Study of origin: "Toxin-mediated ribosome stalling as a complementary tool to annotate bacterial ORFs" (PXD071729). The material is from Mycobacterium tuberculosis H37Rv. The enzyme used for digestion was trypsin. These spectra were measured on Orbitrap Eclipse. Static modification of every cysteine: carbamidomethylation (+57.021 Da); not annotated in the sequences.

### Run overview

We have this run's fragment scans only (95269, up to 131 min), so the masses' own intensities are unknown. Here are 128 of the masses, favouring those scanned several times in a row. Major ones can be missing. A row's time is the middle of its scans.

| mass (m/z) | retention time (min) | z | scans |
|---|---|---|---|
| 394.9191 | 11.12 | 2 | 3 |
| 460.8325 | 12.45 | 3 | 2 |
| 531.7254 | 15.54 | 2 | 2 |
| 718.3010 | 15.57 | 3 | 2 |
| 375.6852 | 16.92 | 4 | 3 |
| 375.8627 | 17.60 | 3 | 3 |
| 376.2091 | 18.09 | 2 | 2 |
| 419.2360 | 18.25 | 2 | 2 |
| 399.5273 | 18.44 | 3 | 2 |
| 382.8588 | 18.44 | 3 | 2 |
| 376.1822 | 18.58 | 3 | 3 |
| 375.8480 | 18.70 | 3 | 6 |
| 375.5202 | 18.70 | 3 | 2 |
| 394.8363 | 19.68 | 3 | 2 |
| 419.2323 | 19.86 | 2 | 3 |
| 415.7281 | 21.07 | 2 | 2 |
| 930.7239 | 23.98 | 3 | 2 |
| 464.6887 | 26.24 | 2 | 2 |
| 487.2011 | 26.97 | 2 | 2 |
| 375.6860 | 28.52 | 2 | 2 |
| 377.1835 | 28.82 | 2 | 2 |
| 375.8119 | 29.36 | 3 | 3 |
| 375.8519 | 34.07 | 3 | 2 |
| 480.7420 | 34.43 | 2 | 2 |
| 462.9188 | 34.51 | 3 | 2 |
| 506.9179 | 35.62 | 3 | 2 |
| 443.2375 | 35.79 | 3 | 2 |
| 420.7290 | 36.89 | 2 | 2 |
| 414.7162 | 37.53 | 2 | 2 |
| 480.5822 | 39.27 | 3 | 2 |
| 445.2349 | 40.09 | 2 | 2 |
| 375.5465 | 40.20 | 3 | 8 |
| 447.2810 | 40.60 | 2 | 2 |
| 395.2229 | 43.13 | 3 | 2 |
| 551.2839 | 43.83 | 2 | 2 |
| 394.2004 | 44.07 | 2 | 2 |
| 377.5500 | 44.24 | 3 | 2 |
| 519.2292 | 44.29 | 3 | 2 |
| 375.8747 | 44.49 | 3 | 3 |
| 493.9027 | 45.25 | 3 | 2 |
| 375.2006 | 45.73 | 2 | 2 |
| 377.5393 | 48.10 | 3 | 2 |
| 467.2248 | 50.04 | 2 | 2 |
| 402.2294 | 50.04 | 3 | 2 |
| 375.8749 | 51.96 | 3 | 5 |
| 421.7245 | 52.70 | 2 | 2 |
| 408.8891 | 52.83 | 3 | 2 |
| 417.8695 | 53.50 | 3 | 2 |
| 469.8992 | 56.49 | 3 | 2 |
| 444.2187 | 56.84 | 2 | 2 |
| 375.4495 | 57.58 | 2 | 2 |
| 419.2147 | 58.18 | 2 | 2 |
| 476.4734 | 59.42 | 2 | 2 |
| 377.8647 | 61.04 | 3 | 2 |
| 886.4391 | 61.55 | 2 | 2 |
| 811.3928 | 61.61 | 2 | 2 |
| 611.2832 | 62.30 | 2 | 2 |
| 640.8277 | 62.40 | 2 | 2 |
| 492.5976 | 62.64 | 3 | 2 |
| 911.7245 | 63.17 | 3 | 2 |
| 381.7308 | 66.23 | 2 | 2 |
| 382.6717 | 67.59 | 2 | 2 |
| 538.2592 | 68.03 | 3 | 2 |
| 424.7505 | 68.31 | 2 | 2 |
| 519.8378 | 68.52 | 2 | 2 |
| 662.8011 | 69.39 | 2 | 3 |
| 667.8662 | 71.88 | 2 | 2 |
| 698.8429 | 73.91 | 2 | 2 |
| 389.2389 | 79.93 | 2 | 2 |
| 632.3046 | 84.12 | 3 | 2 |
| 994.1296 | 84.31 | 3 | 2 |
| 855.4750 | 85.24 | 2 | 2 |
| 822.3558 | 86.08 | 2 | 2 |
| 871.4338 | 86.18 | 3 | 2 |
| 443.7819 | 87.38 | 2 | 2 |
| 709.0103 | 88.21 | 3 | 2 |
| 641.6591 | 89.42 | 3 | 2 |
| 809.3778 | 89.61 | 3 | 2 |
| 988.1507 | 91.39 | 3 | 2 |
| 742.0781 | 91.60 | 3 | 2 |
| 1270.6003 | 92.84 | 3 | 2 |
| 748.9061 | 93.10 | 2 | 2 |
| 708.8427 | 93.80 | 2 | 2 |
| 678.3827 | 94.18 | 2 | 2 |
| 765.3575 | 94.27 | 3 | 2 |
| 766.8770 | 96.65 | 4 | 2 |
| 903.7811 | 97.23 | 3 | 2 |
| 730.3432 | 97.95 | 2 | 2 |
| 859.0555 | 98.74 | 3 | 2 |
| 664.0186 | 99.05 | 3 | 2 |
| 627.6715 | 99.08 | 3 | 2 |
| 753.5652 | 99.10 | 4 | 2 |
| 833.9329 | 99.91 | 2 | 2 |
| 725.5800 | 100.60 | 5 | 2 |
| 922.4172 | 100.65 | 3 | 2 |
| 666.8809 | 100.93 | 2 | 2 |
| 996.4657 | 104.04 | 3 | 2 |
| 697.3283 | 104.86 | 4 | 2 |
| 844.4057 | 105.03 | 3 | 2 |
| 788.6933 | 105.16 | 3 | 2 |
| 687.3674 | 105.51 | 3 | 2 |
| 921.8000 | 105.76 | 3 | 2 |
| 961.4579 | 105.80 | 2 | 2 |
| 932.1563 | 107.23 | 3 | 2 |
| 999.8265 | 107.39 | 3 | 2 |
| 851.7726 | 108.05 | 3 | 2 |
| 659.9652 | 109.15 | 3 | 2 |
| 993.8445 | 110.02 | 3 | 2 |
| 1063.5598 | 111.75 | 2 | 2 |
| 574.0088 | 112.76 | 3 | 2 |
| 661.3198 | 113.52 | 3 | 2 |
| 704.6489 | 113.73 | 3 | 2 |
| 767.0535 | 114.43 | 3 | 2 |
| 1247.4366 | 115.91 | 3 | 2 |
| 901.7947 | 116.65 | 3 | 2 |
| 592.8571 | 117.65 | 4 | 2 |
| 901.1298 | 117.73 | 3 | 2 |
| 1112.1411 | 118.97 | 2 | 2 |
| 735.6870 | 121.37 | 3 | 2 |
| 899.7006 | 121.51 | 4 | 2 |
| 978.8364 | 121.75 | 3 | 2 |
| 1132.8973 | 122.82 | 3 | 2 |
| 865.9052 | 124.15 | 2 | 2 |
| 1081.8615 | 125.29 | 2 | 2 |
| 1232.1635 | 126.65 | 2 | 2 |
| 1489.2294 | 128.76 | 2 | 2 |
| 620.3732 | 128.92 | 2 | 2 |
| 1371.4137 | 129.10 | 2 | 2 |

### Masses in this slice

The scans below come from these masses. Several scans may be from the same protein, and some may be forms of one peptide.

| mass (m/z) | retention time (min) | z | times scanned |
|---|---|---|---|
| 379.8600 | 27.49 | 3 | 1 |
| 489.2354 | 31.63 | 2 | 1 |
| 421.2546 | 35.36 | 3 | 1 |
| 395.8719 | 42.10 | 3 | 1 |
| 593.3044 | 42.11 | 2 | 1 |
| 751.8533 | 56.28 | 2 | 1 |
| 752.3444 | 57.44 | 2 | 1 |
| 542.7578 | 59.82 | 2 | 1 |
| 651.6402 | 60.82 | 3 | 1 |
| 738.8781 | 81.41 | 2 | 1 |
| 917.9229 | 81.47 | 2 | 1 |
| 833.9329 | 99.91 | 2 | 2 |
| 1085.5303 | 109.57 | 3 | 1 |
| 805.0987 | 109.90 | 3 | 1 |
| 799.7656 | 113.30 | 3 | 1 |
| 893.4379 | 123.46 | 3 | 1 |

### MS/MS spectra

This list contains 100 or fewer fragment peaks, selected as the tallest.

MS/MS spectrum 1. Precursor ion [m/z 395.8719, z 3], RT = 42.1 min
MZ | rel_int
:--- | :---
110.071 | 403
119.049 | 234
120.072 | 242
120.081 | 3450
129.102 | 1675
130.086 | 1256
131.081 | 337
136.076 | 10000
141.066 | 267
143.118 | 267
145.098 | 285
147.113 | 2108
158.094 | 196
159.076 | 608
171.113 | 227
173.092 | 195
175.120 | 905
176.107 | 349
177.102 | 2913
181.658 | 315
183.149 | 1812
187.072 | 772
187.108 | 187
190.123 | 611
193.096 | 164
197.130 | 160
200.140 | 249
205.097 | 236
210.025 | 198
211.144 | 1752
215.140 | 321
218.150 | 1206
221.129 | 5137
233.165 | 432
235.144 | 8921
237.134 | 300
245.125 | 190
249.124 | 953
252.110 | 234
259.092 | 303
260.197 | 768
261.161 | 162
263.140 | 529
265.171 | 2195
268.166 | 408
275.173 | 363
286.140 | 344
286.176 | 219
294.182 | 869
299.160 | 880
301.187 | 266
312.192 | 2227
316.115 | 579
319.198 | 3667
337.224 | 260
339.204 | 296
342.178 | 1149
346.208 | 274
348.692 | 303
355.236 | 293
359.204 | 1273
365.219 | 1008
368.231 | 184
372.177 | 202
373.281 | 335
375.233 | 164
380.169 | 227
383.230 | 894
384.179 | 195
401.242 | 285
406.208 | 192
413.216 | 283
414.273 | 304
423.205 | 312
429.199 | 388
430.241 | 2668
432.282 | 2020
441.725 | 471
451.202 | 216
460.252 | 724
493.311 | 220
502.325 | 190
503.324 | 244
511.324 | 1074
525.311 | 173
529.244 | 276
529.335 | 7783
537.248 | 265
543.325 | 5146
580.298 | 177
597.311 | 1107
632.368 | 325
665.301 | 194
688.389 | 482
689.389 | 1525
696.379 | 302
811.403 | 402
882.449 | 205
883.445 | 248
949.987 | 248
Top candidate: GFVADVHNAGAK
P(correct): 99%
Runners-up: none close
Identified fragments: 110.07 (immonium H); 120.08 (immonium F); 129.10 (y(1)-18); 130.09 (y(1)-17); 147.11 (y(1)); 177.10 (a(2)); 200.14 (y(2)-18); 205.10 (b(2)); 218.15 (y(2)); 275.17 (y(3)); 299.16 (y(6)(2+)); 346.21 (y(4)); 348.69 (y(7)(2+)); 406.21 (y(8)(2+)); 441.73 (y(9)(2+)); 460.25 (y(5)); 597.31 (y(6)); 696.38 (y(7)); 811.40 (y(8)); 882.45 (y(9))

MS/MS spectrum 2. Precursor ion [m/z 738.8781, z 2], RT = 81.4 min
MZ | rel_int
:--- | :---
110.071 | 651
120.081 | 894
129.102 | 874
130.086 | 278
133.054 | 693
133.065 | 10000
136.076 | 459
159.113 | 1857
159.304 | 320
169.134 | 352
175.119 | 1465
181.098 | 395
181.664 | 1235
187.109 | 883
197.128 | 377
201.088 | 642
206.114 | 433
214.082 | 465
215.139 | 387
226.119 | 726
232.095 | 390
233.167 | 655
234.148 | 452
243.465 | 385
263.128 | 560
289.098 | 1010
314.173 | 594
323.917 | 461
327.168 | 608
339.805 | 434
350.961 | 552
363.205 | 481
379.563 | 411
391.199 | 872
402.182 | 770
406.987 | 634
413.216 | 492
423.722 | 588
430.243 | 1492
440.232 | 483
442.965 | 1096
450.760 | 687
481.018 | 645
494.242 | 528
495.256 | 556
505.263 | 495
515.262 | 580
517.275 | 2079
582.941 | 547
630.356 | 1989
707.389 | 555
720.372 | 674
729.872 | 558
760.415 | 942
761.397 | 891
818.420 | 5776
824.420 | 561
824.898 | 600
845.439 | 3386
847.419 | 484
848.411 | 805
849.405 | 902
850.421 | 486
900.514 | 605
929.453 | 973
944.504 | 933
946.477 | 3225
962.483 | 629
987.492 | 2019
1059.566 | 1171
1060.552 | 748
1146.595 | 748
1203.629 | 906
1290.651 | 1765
Top candidate: SVSGSLQGMLSPTGR
P(correct): 99%
Runners-up: none close
Identified fragments: 159.11 (a(2)); 175.12 (y(1)); 187.11 (b(2)); 214.08 (SGS-18 internal); 232.10 (SGS internal); 413.22 (y(4)-17); 430.24 (y(4)); 517.28 (y(5)); 630.36 (y(6)); 729.87 (precursor-18(2+)); 761.40 (y(7)); 818.42 (y(8)); 929.45 (y(9)-17); 946.48 (y(9)); 1059.57 (y(10)); 1146.60 (y(11)); 1203.63 (y(12)); 1290.65 (y(13))

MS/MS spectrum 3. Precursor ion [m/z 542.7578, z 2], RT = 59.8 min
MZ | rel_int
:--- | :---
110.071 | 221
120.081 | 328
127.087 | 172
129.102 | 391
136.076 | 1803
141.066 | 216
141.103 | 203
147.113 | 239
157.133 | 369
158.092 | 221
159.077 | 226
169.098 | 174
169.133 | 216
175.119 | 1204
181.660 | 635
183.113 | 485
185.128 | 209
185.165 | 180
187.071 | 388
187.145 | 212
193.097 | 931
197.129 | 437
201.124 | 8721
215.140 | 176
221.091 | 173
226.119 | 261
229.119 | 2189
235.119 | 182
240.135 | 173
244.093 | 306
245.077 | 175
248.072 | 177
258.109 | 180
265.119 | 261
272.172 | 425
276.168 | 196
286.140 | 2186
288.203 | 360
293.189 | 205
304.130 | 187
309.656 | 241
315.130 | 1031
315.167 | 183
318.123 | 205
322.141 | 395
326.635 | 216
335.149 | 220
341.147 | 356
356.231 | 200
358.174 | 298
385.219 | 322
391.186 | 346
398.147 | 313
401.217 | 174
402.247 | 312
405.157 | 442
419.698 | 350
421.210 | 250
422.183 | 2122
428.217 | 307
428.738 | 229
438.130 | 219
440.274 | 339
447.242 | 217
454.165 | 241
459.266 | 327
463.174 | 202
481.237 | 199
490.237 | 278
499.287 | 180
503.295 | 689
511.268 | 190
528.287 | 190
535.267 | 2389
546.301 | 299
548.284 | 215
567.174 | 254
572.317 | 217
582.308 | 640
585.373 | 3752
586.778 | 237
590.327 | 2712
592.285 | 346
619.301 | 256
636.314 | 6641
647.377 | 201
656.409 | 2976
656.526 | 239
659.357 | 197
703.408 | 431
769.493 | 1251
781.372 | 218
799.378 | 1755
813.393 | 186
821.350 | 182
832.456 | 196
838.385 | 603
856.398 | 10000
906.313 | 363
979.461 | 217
Top candidate: DLGYTLSCR
P(correct): 99%
Runners-up: none close
Identified fragments: 136.08 (immonium Y); 158.09 (y(1)-17); 175.12 (y(1)); 187.15 (TL-28 internal); 193.10 (GY-28 internal); 197.13 (TL-18 internal); 201.12 (a(2)); 215.14 (TL internal); 221.09 (GY internal); 229.12 (b(2)); 248.07 (SC internal); 265.12 (YT internal); 286.14 (b(3)); 304.13 (GYT-18 internal); 309.66 (y(5)-18(2+)); 318.12 (y(2)-17); 322.14 (GYT internal); 335.15 (y(2)); 391.19 (y(6)-18(2+)); 405.16 (y(3)-17); 419.70 (y(7)-18(2+)); 422.18 (y(3)); 535.27 (y(4)); 636.31 (y(5)); 781.37 (y(6)-18); 799.38 (y(6)); 838.39 (y(7)-18); 856.40 (y(7))
Likely interfering peptide: ADQLAPVITR (2+, m/z 542.31): 187.07 (b(2)); 276.17 (y(2)); 315.13 (b(3)); 428.22 (b(4)); 585.37 (y(5)); 656.41 (y(6)); 769.49 (y(7))

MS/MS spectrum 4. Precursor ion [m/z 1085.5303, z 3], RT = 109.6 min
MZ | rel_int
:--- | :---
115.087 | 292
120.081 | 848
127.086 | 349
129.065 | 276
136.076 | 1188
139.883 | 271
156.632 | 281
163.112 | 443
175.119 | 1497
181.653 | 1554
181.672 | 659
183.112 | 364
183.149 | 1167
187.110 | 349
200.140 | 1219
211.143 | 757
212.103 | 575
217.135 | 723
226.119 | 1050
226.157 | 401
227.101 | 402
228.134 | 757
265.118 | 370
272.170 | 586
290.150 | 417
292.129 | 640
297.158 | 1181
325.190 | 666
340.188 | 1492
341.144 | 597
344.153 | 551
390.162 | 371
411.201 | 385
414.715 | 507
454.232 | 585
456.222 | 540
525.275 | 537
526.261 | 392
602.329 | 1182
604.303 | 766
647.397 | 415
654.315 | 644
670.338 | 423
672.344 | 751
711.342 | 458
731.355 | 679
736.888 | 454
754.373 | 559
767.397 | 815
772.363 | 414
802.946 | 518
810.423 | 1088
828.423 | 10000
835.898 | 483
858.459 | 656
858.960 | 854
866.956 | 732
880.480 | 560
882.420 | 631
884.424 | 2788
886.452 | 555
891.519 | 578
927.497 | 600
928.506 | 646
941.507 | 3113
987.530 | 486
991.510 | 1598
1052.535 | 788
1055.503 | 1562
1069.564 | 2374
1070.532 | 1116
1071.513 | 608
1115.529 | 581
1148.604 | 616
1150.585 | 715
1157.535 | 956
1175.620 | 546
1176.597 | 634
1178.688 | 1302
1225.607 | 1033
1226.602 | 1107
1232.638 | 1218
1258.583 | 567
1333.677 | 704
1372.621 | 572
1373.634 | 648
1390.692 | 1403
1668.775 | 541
Top candidate: LPDQLAEIDTELFVPQANTSWPDNTGQPR at M+2
P(correct): 85%
Runners-up: none close
Identified fragments: 120.08 (immonium F); 175.12 (y(1)); 183.15 (a(2)); 211.14 (b(2)); 272.17 (y(2)); 454.23 (b(4)); 672.34 (y(6)); 767.40 (b(7)); 880.48 (b(8)); 884.42 (y(8)); 1157.54 (y(10)); 1225.61 (b(11)); 1226.60 (b(11) 13C); 1258.58 (y(11)); 1372.62 (y(12)); 1373.63 (y(12) 13C); 1668.78 (y(15))

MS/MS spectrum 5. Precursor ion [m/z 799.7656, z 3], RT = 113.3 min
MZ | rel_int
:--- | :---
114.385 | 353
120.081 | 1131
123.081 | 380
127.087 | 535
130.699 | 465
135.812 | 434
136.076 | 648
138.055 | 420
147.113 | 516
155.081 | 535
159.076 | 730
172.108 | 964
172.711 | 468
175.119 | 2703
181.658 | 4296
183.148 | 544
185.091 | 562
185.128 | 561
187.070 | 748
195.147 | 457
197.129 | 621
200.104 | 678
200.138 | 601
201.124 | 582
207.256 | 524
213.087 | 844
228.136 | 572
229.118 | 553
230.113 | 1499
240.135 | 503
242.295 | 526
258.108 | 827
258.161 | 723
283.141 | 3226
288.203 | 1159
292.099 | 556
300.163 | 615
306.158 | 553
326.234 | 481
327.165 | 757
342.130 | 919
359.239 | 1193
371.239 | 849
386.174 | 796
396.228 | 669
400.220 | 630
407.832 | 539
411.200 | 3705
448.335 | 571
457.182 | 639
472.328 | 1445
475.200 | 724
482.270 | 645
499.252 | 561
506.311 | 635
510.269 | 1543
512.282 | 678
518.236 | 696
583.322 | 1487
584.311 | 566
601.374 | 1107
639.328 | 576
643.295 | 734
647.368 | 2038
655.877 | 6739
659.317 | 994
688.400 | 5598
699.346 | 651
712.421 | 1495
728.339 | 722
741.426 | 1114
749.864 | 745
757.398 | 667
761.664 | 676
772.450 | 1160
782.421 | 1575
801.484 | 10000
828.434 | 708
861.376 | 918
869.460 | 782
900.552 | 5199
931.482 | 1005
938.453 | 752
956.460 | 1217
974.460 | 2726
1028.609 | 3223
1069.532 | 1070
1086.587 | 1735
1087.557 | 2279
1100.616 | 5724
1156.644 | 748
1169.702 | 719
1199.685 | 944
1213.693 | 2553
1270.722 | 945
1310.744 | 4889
Top candidate: IAGSGAMASVELPGQQVLSELAIR
P(correct): 99%
Runners-up: none close
Identified fragments: 127.09 (PG-28 internal); 155.08 (PG internal); 159.08 (AS internal); 175.12 (y(1)); 185.13 (b(2)); 200.14 (QV-28 internal); 201.12 (LS internal); 228.14 (QV internal); 229.12 (VE internal); 283.14 (PGQ internal); 288.20 (y(2)); 359.24 (y(3)); 411.20 (PGQQ internal); 472.33 (y(4)); 510.27 (PGQQV internal); 601.37 (y(5)); 647.37 (y(12)-17(2+)); 655.88 (y(12)(2+)); 659.32 (b(8)); 688.40 (y(6)); 712.42 (y(13)(2+)); 728.34 (b(9)-18); 801.48 (y(7)); 900.55 (y(8)); 956.46 (b(11)-18); 974.46 (b(11)); 1028.61 (y(9)); 1069.53 (b(12)-18); 1087.56 (b(12)); 1213.69 (y(11)); 1310.74 (y(12))

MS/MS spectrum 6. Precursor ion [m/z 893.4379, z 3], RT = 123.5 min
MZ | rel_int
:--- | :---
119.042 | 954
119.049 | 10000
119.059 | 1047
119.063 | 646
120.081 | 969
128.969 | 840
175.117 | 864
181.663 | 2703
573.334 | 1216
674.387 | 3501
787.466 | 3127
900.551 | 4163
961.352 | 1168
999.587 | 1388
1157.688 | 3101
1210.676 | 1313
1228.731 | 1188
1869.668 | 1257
Top candidate: AGECEADLDVFDQAGTVLLTVEGLR
P(correct): 90%
Runners-up: none close
Identified fragments: 120.08 (immonium F); 175.12 (y(1)); 573.33 (y(5)); 674.39 (y(6)); 787.47 (y(7)); 900.55 (y(8)); 961.35 (b(9)); 1157.69 (y(11)); 1228.73 (y(12))

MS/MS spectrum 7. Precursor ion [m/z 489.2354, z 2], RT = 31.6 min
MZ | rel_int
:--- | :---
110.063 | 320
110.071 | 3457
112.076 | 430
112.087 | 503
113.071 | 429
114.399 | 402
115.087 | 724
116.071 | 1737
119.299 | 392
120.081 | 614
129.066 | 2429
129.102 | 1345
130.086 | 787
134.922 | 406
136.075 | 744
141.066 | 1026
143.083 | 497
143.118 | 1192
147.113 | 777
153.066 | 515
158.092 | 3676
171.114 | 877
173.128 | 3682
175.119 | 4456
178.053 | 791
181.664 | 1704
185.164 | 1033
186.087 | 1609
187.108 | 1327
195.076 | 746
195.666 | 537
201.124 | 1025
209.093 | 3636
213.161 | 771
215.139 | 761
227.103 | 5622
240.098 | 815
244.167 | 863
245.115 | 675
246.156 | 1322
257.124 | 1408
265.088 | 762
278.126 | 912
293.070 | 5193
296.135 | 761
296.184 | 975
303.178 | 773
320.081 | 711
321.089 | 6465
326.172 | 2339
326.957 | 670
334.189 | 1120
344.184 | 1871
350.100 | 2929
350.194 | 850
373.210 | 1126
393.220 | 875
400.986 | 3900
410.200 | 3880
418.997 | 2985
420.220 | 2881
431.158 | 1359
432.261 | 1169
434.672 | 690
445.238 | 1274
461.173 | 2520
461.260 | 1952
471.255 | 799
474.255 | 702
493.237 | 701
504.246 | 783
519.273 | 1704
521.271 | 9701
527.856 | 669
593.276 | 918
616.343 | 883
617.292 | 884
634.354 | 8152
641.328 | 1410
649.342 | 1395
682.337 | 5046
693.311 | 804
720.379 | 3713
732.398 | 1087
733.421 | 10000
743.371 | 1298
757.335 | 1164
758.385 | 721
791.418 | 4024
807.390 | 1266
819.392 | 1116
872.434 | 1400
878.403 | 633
Top candidate: SAHYCLAR
P(correct): 95%
Runners-up: none close
Identified fragments: 110.07 (immonium H); 112.09 (immonium R-17); 136.08 (immonium Y); 141.07 (b(2)-18); 158.09 (y(1)-17); 175.12 (y(1)); 246.16 (y(2)); 278.13 (b(3)-18); 296.14 (b(3)); 410.20 (y(6)(2+)); 519.27 (y(4)); 682.34 (y(5)); 819.39 (y(6))

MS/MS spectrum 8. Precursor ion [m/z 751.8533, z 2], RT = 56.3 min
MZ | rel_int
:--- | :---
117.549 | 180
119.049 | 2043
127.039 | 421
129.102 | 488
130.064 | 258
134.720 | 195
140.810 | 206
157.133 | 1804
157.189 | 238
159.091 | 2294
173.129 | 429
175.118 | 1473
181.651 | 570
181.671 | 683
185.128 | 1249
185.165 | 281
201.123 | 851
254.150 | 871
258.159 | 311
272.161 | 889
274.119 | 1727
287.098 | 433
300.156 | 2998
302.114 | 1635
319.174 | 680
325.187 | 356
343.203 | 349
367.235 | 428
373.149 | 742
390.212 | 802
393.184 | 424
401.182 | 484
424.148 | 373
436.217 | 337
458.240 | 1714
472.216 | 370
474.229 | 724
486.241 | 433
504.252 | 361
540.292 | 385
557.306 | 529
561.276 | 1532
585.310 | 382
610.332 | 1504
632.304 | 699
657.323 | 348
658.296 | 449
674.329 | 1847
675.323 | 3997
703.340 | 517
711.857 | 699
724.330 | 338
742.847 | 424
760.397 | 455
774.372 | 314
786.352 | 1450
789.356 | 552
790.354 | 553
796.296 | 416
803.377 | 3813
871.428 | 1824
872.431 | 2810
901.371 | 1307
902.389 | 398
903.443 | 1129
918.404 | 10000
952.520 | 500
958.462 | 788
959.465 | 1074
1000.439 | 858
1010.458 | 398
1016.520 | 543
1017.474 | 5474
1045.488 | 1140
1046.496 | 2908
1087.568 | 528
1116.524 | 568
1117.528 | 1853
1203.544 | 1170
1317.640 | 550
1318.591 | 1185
Top candidate: LADWVDQNGNAGSR
P(correct): 99%
Runners-up: none close
Identified fragments: 157.13 (a(2)); 159.09 (immonium W); 175.12 (y(1)); 185.13 (b(2)); 272.16 (a(3)); 274.12 (DW-28 internal); 300.16 (b(3)); 302.11 (DW internal); 319.17 (y(3)); 373.15 (ADW internal); 390.21 (y(4)); 393.18 (y(8)-18(2+)); 401.18 (DWV internal); 458.24 (a(4)); 486.24 (b(4)); 504.25 (y(5)); 557.31 (a(5)); 561.28 (y(6)); 585.31 (b(5)); 658.30 (y(7)-17); 675.32 (y(7)); 742.85 (precursor-18(2+)); 786.35 (y(8)-17); 803.38 (y(8)); 901.37 (y(9)-17); 918.40 (y(9)); 1000.44 (y(10)-17); 1017.47 (y(10)); 1203.54 (y(11)); 1318.59 (y(12))
Likely interfering peptide: AISLASSPAAGTPSDR (2+, m/z 750.89): 474.23 (y(4)); 632.30 (y(6)); 703.34 (y(7)); 774.37 (y(8)); 871.43 (y(9)); 958.46 (y(10)); 1045.49 (y(11))

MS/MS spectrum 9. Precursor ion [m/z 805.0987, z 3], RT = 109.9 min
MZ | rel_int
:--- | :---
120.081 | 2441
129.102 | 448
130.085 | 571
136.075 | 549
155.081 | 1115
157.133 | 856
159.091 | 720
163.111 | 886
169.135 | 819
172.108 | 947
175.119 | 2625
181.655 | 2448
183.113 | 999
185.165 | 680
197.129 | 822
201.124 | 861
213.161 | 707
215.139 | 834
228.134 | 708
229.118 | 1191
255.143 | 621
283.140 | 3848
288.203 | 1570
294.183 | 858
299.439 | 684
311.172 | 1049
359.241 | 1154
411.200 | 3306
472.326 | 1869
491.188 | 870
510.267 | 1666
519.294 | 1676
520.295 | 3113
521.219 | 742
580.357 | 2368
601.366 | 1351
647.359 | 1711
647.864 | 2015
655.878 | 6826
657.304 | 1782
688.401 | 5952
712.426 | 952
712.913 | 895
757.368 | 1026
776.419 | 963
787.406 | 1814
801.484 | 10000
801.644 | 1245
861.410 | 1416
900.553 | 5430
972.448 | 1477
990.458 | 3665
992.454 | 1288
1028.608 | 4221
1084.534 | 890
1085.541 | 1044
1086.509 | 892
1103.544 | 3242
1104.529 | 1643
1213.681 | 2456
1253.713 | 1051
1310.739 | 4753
Relative to scan 5, the neutral mass is about 16.00 Da heavier. The peaks in common include scan 5's y(6), y(7), y(8), y(9), y(11), y(12), y(12)(2+) and y(13)(2+). Moved by the same mass: that scan's b(11) to 990.46, b(12) to 1103.54.
Top candidate: IAGSGAM[Oxidation]ASVELPGQQVLSELAIR
P(correct): 99%
Runners-up: none close
Identified fragments: 155.08 (PG internal); 157.13 (a(2)); 175.12 (y(1)); 183.11 (LS-18 internal); 185.17 (VL-28 internal); 201.12 (LS internal); 213.16 (VL internal); 228.13 (QV internal); 229.12 (VE internal); 283.14 (PGQ internal); 288.20 (y(2)); 311.17 (b(4)-18); 359.24 (y(3)); 411.20 (PGQQ internal); 472.33 (y(4)); 510.27 (PGQQV internal); 601.37 (y(5)); 647.36 (y(12)-17(2+)); 647.86 (y(12)-17(2+) 13C); 655.88 (y(12)(2+)); 657.30 (b(8)-18); 688.40 (y(6)); 712.43 (y(13)(2+)); 801.48 (y(7)); 861.41 (b(10)); 900.55 (y(8)); 972.45 (b(11)-18); 990.46 (b(11)); 1028.61 (y(9)); 1085.54 (b(12)-18); 1103.54 (b(12)); 1213.68 (y(11)); 1310.74 (y(12))

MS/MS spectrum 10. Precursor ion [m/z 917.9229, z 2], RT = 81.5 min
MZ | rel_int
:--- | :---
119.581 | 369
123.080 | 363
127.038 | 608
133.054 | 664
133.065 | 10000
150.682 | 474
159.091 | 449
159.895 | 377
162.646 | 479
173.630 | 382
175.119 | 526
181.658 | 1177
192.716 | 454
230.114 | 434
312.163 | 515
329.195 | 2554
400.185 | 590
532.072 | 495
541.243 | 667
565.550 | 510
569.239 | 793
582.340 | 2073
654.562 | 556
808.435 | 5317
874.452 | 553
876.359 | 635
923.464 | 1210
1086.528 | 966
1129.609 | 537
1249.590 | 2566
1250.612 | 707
Top candidate: WDANVYYDPEPGVPGR
P(correct): 90%
Runners-up: none close
Identified fragments: 159.09 (immonium W); 175.12 (y(1)); 329.20 (y(3)); 400.19 (DANV internal); 569.24 (b(5)-17); 582.34 (y(6)); 808.44 (y(8)); 923.46 (y(9)); 1086.53 (y(10)); 1249.59 (y(11))

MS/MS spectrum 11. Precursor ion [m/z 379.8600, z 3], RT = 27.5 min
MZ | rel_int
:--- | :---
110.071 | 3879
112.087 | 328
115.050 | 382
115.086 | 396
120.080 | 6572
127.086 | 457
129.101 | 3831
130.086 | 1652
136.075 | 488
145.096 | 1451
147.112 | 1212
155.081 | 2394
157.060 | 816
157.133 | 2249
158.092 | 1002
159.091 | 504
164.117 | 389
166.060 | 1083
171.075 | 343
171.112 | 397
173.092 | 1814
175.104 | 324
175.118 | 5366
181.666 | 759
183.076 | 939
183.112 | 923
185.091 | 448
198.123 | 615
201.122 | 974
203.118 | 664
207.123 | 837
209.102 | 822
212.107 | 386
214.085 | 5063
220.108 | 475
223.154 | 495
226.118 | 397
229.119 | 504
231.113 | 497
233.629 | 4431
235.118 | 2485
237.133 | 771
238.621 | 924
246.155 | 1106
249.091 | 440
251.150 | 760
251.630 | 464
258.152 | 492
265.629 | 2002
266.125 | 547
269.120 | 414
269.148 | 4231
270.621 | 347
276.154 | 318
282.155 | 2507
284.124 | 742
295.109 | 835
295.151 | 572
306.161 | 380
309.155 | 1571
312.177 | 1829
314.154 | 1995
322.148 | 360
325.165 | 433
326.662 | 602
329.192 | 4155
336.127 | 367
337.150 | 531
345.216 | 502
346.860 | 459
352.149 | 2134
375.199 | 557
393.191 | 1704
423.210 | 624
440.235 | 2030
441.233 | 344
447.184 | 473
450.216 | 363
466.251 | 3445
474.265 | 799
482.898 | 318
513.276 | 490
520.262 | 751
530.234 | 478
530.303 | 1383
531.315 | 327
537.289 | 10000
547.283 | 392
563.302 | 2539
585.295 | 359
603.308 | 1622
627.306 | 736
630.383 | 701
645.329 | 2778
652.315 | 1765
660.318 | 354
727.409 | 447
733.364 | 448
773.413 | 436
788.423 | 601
Top candidate: EATAIDPQHR
P(correct): 99%
Runners-up: none close
Identified fragments: 110.07 (immonium H); 112.09 (immonium R-17); 158.09 (y(1)-17); 173.09 (a(2)); 175.12 (y(1)); 183.08 (b(2)-18); 212.11 (y(3)-17(2+)); 269.15 (y(4)(2+)); 284.12 (b(3)-18); 295.15 (y(2)-17); 312.18 (y(2)); 326.66 (y(5)(2+)); 423.21 (y(3)-17); 440.24 (y(3)); 520.26 (y(4)-17); 537.29 (y(4)); 652.32 (y(5))

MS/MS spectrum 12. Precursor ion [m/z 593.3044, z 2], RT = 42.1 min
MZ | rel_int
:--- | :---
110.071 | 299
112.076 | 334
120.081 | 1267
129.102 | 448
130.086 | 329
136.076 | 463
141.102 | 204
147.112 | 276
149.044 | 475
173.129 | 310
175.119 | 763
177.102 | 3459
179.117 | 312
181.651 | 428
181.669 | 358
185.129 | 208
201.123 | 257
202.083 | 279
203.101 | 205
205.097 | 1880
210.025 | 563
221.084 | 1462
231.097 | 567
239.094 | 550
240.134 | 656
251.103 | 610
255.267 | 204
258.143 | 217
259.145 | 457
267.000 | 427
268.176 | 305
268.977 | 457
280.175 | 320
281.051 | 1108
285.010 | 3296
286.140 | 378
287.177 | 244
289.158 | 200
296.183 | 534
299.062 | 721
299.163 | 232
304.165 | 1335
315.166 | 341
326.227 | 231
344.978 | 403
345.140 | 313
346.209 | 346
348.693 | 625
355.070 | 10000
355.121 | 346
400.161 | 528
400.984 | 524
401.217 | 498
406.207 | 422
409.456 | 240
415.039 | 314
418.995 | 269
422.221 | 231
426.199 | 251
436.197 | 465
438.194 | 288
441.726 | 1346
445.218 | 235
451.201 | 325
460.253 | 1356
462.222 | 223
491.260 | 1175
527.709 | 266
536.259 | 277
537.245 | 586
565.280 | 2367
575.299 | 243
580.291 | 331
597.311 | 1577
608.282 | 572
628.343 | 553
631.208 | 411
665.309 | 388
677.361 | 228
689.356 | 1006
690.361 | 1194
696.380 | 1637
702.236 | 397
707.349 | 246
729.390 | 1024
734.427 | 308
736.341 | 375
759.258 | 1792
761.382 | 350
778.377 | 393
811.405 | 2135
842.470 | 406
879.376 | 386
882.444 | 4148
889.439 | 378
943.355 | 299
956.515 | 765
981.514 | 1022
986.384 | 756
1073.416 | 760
The same neutral mass as scan 1, in a different charge state and at about the same time. Recurring here: scan 1's y(6), y(6)(2+), y(7), y(7)(2+), y(8), y(8)(2+), y(9) and y(9)(2+).
Top candidate: GFVADVHNAGAK
P(correct): 99%
Runners-up: none close
Identified fragments: 110.07 (immonium H); 120.08 (immonium F); 129.10 (y(1)-18); 130.09 (y(1)-17); 147.11 (y(1)); 177.10 (a(2)); 201.12 (y(2)-17); 205.10 (b(2)); 258.14 (y(3)-17); 286.14 (VAD internal); 299.16 (y(6)(2+)); 304.17 (b(3)); 346.21 (y(4)); 348.69 (y(7)(2+)); 406.21 (y(8)(2+)); 441.73 (y(9)(2+)); 460.25 (y(5)); 491.26 (y(10)(2+)); 597.31 (y(6)); 696.38 (y(7)); 811.41 (y(8)); 882.44 (y(9)); 981.51 (y(10))

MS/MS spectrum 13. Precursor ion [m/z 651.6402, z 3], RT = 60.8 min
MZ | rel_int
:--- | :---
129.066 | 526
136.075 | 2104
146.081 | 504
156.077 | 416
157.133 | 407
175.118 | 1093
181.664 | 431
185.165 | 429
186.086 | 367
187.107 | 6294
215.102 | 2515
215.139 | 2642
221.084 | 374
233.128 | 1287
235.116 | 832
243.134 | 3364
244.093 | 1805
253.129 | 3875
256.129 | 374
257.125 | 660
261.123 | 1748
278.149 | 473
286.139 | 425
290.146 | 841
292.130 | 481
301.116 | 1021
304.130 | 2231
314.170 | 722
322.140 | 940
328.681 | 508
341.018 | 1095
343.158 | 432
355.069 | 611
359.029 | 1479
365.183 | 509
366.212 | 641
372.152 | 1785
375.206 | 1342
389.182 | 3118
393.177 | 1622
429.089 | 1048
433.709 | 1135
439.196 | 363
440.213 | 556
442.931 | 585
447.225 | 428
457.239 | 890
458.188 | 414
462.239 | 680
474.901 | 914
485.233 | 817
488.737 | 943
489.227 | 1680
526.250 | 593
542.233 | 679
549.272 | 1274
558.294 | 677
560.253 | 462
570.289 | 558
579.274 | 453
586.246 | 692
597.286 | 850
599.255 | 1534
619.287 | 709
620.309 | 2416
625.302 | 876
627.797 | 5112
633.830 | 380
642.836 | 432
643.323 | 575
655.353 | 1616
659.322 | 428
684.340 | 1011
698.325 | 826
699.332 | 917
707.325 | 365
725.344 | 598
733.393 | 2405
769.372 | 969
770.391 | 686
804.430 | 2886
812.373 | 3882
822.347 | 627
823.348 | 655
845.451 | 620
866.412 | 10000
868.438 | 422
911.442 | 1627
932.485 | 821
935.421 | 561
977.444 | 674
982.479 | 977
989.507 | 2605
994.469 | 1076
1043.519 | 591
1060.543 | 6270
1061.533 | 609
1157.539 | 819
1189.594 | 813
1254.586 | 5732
Top candidate: DVAGDQIPYQPAVGHDDR
P(correct): 99%
Runners-up: none close
Identified fragments: 136.08 (immonium Y); 175.12 (y(1)); 187.11 (a(2)); 215.10 (b(2)); 244.09 (AGD internal); 286.14 (b(3)); 290.15 (y(2)); 301.12 (GDQ internal); 343.16 (b(4)); 372.15 (AGDQ internal); 389.18 (PYQ internal); 433.71 (y(8)(2+)); 458.19 (b(5)); 488.74 (y(9)-18(2+)); 489.23 (y(9)-17(2+)); 542.23 (y(4)); 579.27 (y(10)(2+)); 586.25 (b(6)); 599.26 (y(5)); 619.29 (y(11)-17(2+)); 627.80 (y(11)(2+)); 684.34 (y(12)(2+)); 698.33 (y(6)); 699.33 (b(7)); 866.41 (y(8)); 977.44 (y(9)-17); 994.47 (y(9)); 1157.54 (y(10)); 1254.59 (y(11))
Likely interfering peptide: LEAGQALASSPMK (2+, m/z 651.84): 243.13 (b(2)); 314.17 (b(3)); 375.21 (y(3)); 462.24 (y(4)); 549.27 (y(5)); 570.29 (b(6)); 620.31 (y(6)); 733.39 (y(7)); 804.43 (y(8)); 932.49 (y(9)); 989.51 (y(10)); 1060.54 (y(11)); 1189.59 (y(12))

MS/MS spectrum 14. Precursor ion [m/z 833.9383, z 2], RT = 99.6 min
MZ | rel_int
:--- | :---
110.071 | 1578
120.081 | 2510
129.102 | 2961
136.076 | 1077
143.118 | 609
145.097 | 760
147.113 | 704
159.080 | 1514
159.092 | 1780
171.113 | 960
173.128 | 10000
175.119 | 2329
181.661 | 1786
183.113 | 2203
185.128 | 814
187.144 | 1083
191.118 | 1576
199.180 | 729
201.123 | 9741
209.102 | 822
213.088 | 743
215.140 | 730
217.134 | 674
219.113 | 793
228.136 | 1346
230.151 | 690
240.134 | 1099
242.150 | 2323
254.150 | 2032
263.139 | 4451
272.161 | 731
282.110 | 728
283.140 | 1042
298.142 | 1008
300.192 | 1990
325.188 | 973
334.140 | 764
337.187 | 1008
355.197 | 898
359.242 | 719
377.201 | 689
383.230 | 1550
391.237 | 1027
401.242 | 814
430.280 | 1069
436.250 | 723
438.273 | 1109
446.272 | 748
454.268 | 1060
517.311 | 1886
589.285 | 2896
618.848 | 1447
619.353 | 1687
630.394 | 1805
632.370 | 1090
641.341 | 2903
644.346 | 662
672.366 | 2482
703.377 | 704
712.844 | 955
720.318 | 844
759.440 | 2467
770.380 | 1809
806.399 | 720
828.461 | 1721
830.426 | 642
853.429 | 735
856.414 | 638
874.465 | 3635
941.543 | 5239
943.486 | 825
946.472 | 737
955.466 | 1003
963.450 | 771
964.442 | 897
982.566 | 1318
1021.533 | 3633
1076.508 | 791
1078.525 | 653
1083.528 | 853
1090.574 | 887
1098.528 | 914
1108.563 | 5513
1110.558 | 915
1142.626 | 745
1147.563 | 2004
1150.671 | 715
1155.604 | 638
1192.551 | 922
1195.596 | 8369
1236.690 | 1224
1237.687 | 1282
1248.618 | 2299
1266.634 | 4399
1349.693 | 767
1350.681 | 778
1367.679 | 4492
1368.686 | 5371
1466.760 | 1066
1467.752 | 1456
Top candidate: TVVTASSFDELSAALR
P(correct): 99%
Runners-up: none close
Identified fragments: 120.08 (immonium F); 173.13 (a(2)); 175.12 (y(1)); 183.11 (b(2)-18); 185.13 (AL internal); 201.12 (b(2)); 254.15 (VTA-18 internal); 272.16 (VTA internal); 300.19 (b(3)); 359.24 (y(3)); 383.23 (b(4)-18); 401.24 (b(4)); 430.28 (y(4)); 454.27 (b(5)-18); 517.31 (y(5)); 630.39 (y(6)); 759.44 (y(7)); 874.47 (y(8)); 1021.53 (y(9)); 1108.56 (y(10)); 1195.60 (y(11)); 1248.62 (y(12)-18); 1266.63 (y(12)); 1367.68 (y(13)); 1368.69 (y(13) 13C); 1466.76 (y(14)); 1467.75 (y(14) 13C)
Likely interfering peptide: AFDEKLFTFHADICTLPDTEK (3+, m/z 833.40): 147.11 (y(1)); 219.11 (b(2)); 334.14 (b(3)); 377.20 (y(3)); 589.29 (y(5)); 963.45 (y(8))

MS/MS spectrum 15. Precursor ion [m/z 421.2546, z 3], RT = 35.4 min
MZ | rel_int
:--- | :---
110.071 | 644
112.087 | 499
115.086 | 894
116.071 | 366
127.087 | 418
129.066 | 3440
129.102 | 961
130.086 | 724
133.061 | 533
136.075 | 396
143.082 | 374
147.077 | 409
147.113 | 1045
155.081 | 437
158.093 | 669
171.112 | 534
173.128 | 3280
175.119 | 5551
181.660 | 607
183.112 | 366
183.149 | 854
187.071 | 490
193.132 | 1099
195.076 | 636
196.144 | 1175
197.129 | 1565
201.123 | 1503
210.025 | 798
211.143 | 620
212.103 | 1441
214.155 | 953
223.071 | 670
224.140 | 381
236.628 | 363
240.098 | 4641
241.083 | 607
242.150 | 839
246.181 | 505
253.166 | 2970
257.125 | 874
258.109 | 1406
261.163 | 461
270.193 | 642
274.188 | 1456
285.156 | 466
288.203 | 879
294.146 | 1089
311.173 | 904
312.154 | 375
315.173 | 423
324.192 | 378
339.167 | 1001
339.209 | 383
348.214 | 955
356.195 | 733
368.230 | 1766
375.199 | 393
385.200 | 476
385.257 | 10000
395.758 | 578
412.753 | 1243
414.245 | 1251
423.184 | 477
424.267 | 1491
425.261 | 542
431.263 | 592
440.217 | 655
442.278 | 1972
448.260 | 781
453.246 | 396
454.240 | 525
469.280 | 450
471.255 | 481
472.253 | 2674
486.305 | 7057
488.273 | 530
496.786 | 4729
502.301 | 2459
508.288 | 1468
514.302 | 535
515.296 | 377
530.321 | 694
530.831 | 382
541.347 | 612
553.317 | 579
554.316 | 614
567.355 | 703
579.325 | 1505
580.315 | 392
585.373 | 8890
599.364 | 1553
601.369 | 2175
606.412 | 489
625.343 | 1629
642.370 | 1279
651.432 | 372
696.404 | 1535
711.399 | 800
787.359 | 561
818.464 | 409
Top candidate: LRPGPLRPAER
P(correct): 99%
Runners-up: none close
Identified fragments: 112.09 (immonium R-17); 127.09 (b(2)-17(2+)); 158.09 (y(1)-17); 175.12 (y(1)); 236.63 (y(4)(2+)); 253.17 (b(2)-17); 261.16 (b(5)(2+)); 270.19 (b(2)); 375.20 (y(3)); 395.76 (b(7)(2+)); 424.27 (b(4)); 448.26 (y(8)(2+)); 454.24 (y(4)-18); 472.25 (y(4)); 488.27 (y(9)-17(2+)); 496.79 (y(9)(2+))
Likely interfering peptide: QIVANAVK (2+, m/z 421.76): 147.11 (y(1)); 242.15 (b(2)); 246.18 (y(2)); 431.26 (y(4)); 502.30 (y(5)); 601.37 (y(6)); 696.40 (b(7))

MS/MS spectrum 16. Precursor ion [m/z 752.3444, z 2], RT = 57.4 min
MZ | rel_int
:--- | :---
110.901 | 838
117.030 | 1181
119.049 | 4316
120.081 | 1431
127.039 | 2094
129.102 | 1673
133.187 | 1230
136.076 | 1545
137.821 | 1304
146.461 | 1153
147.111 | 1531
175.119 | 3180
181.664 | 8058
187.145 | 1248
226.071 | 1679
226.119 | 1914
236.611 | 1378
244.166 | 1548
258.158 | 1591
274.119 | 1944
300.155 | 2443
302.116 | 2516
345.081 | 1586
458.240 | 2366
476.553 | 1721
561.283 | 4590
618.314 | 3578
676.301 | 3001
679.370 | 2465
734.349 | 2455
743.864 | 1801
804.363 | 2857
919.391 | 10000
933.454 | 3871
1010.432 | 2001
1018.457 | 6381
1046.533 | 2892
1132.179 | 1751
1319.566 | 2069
Compared with scan 8, the neutral mass is about 0.98 Da heavier. Recurring here: that scan's b(3), y(1) and y(6). Moved by the same mass: that scan's y(7) to 676.30, y(8) to 804.36, y(9) to 919.39, y(10) to 1018.46, y(12) to 1319.57.
Top candidate: LADWVDQN[Deamidated]GNAGSR
P(correct): 98%
Runners-up: none close
Identified fragments: 175.12 (y(1)); 300.16 (b(3)); 561.28 (y(6)); 676.30 (y(7)); 804.36 (y(8)); 919.39 (y(9)); 1018.46 (y(10)); 1319.57 (y(12))

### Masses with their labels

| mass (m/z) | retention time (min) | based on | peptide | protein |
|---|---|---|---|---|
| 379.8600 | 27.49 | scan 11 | EATAIDPQHR | msl3 |
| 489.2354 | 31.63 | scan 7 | SAHYCLAR | msl3 |
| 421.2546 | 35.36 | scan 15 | LRPGPLRPAER | msl3 |
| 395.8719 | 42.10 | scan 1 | GFVADVHNAGAK | msl3 |
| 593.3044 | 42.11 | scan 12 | GFVADVHNAGAK | msl3 |
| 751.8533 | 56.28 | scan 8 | LADWVDQNGNAGSR | msl3 |
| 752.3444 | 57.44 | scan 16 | LADWVDQN[Deamidated]GNAGSR | msl3 |
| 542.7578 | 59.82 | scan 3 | DLGYTLSCR | msl3 |
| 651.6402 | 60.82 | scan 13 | DVAGDQIPYQPAVGHDDR | msl3 |
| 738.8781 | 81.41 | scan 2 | SVSGSLQGMLSPTGR | msl3 |
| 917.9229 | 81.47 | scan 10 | WDANVYYDPEPGVPGR | msl3 |
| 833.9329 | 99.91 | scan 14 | TVVTASSFDELSAALR | msl3 |
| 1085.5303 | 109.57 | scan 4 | LPDQLAEIDTELFVPQANTSWPDNTGQPR at M+2 | msl3 |
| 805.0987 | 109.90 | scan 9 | IAGSGAM[Oxidation]ASVELPGQQVLSELAIR | msl3 |
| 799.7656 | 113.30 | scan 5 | IAGSGAMASVELPGQQVLSELAIR | msl3 |
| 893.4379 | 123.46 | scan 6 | AGECEADLDVFDQAGTVLLTVEGLR | msl3 |

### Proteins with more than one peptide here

- Scans 1, 2, 3, 4, 5, 6, 7, 8, 9, 10, 11, 12, 13, 14, 15 and 16: 13 peptides of Mycolipanoate synthase (msl3, A0A089QRB9). These scans cover residues 47-62, 88-97, 214-228, 380-408, 468-481, 486-494, 502-535, 658-681, 843-854, 1134-1141, 1148-1172 and 1379-1389 of its 2085 residues.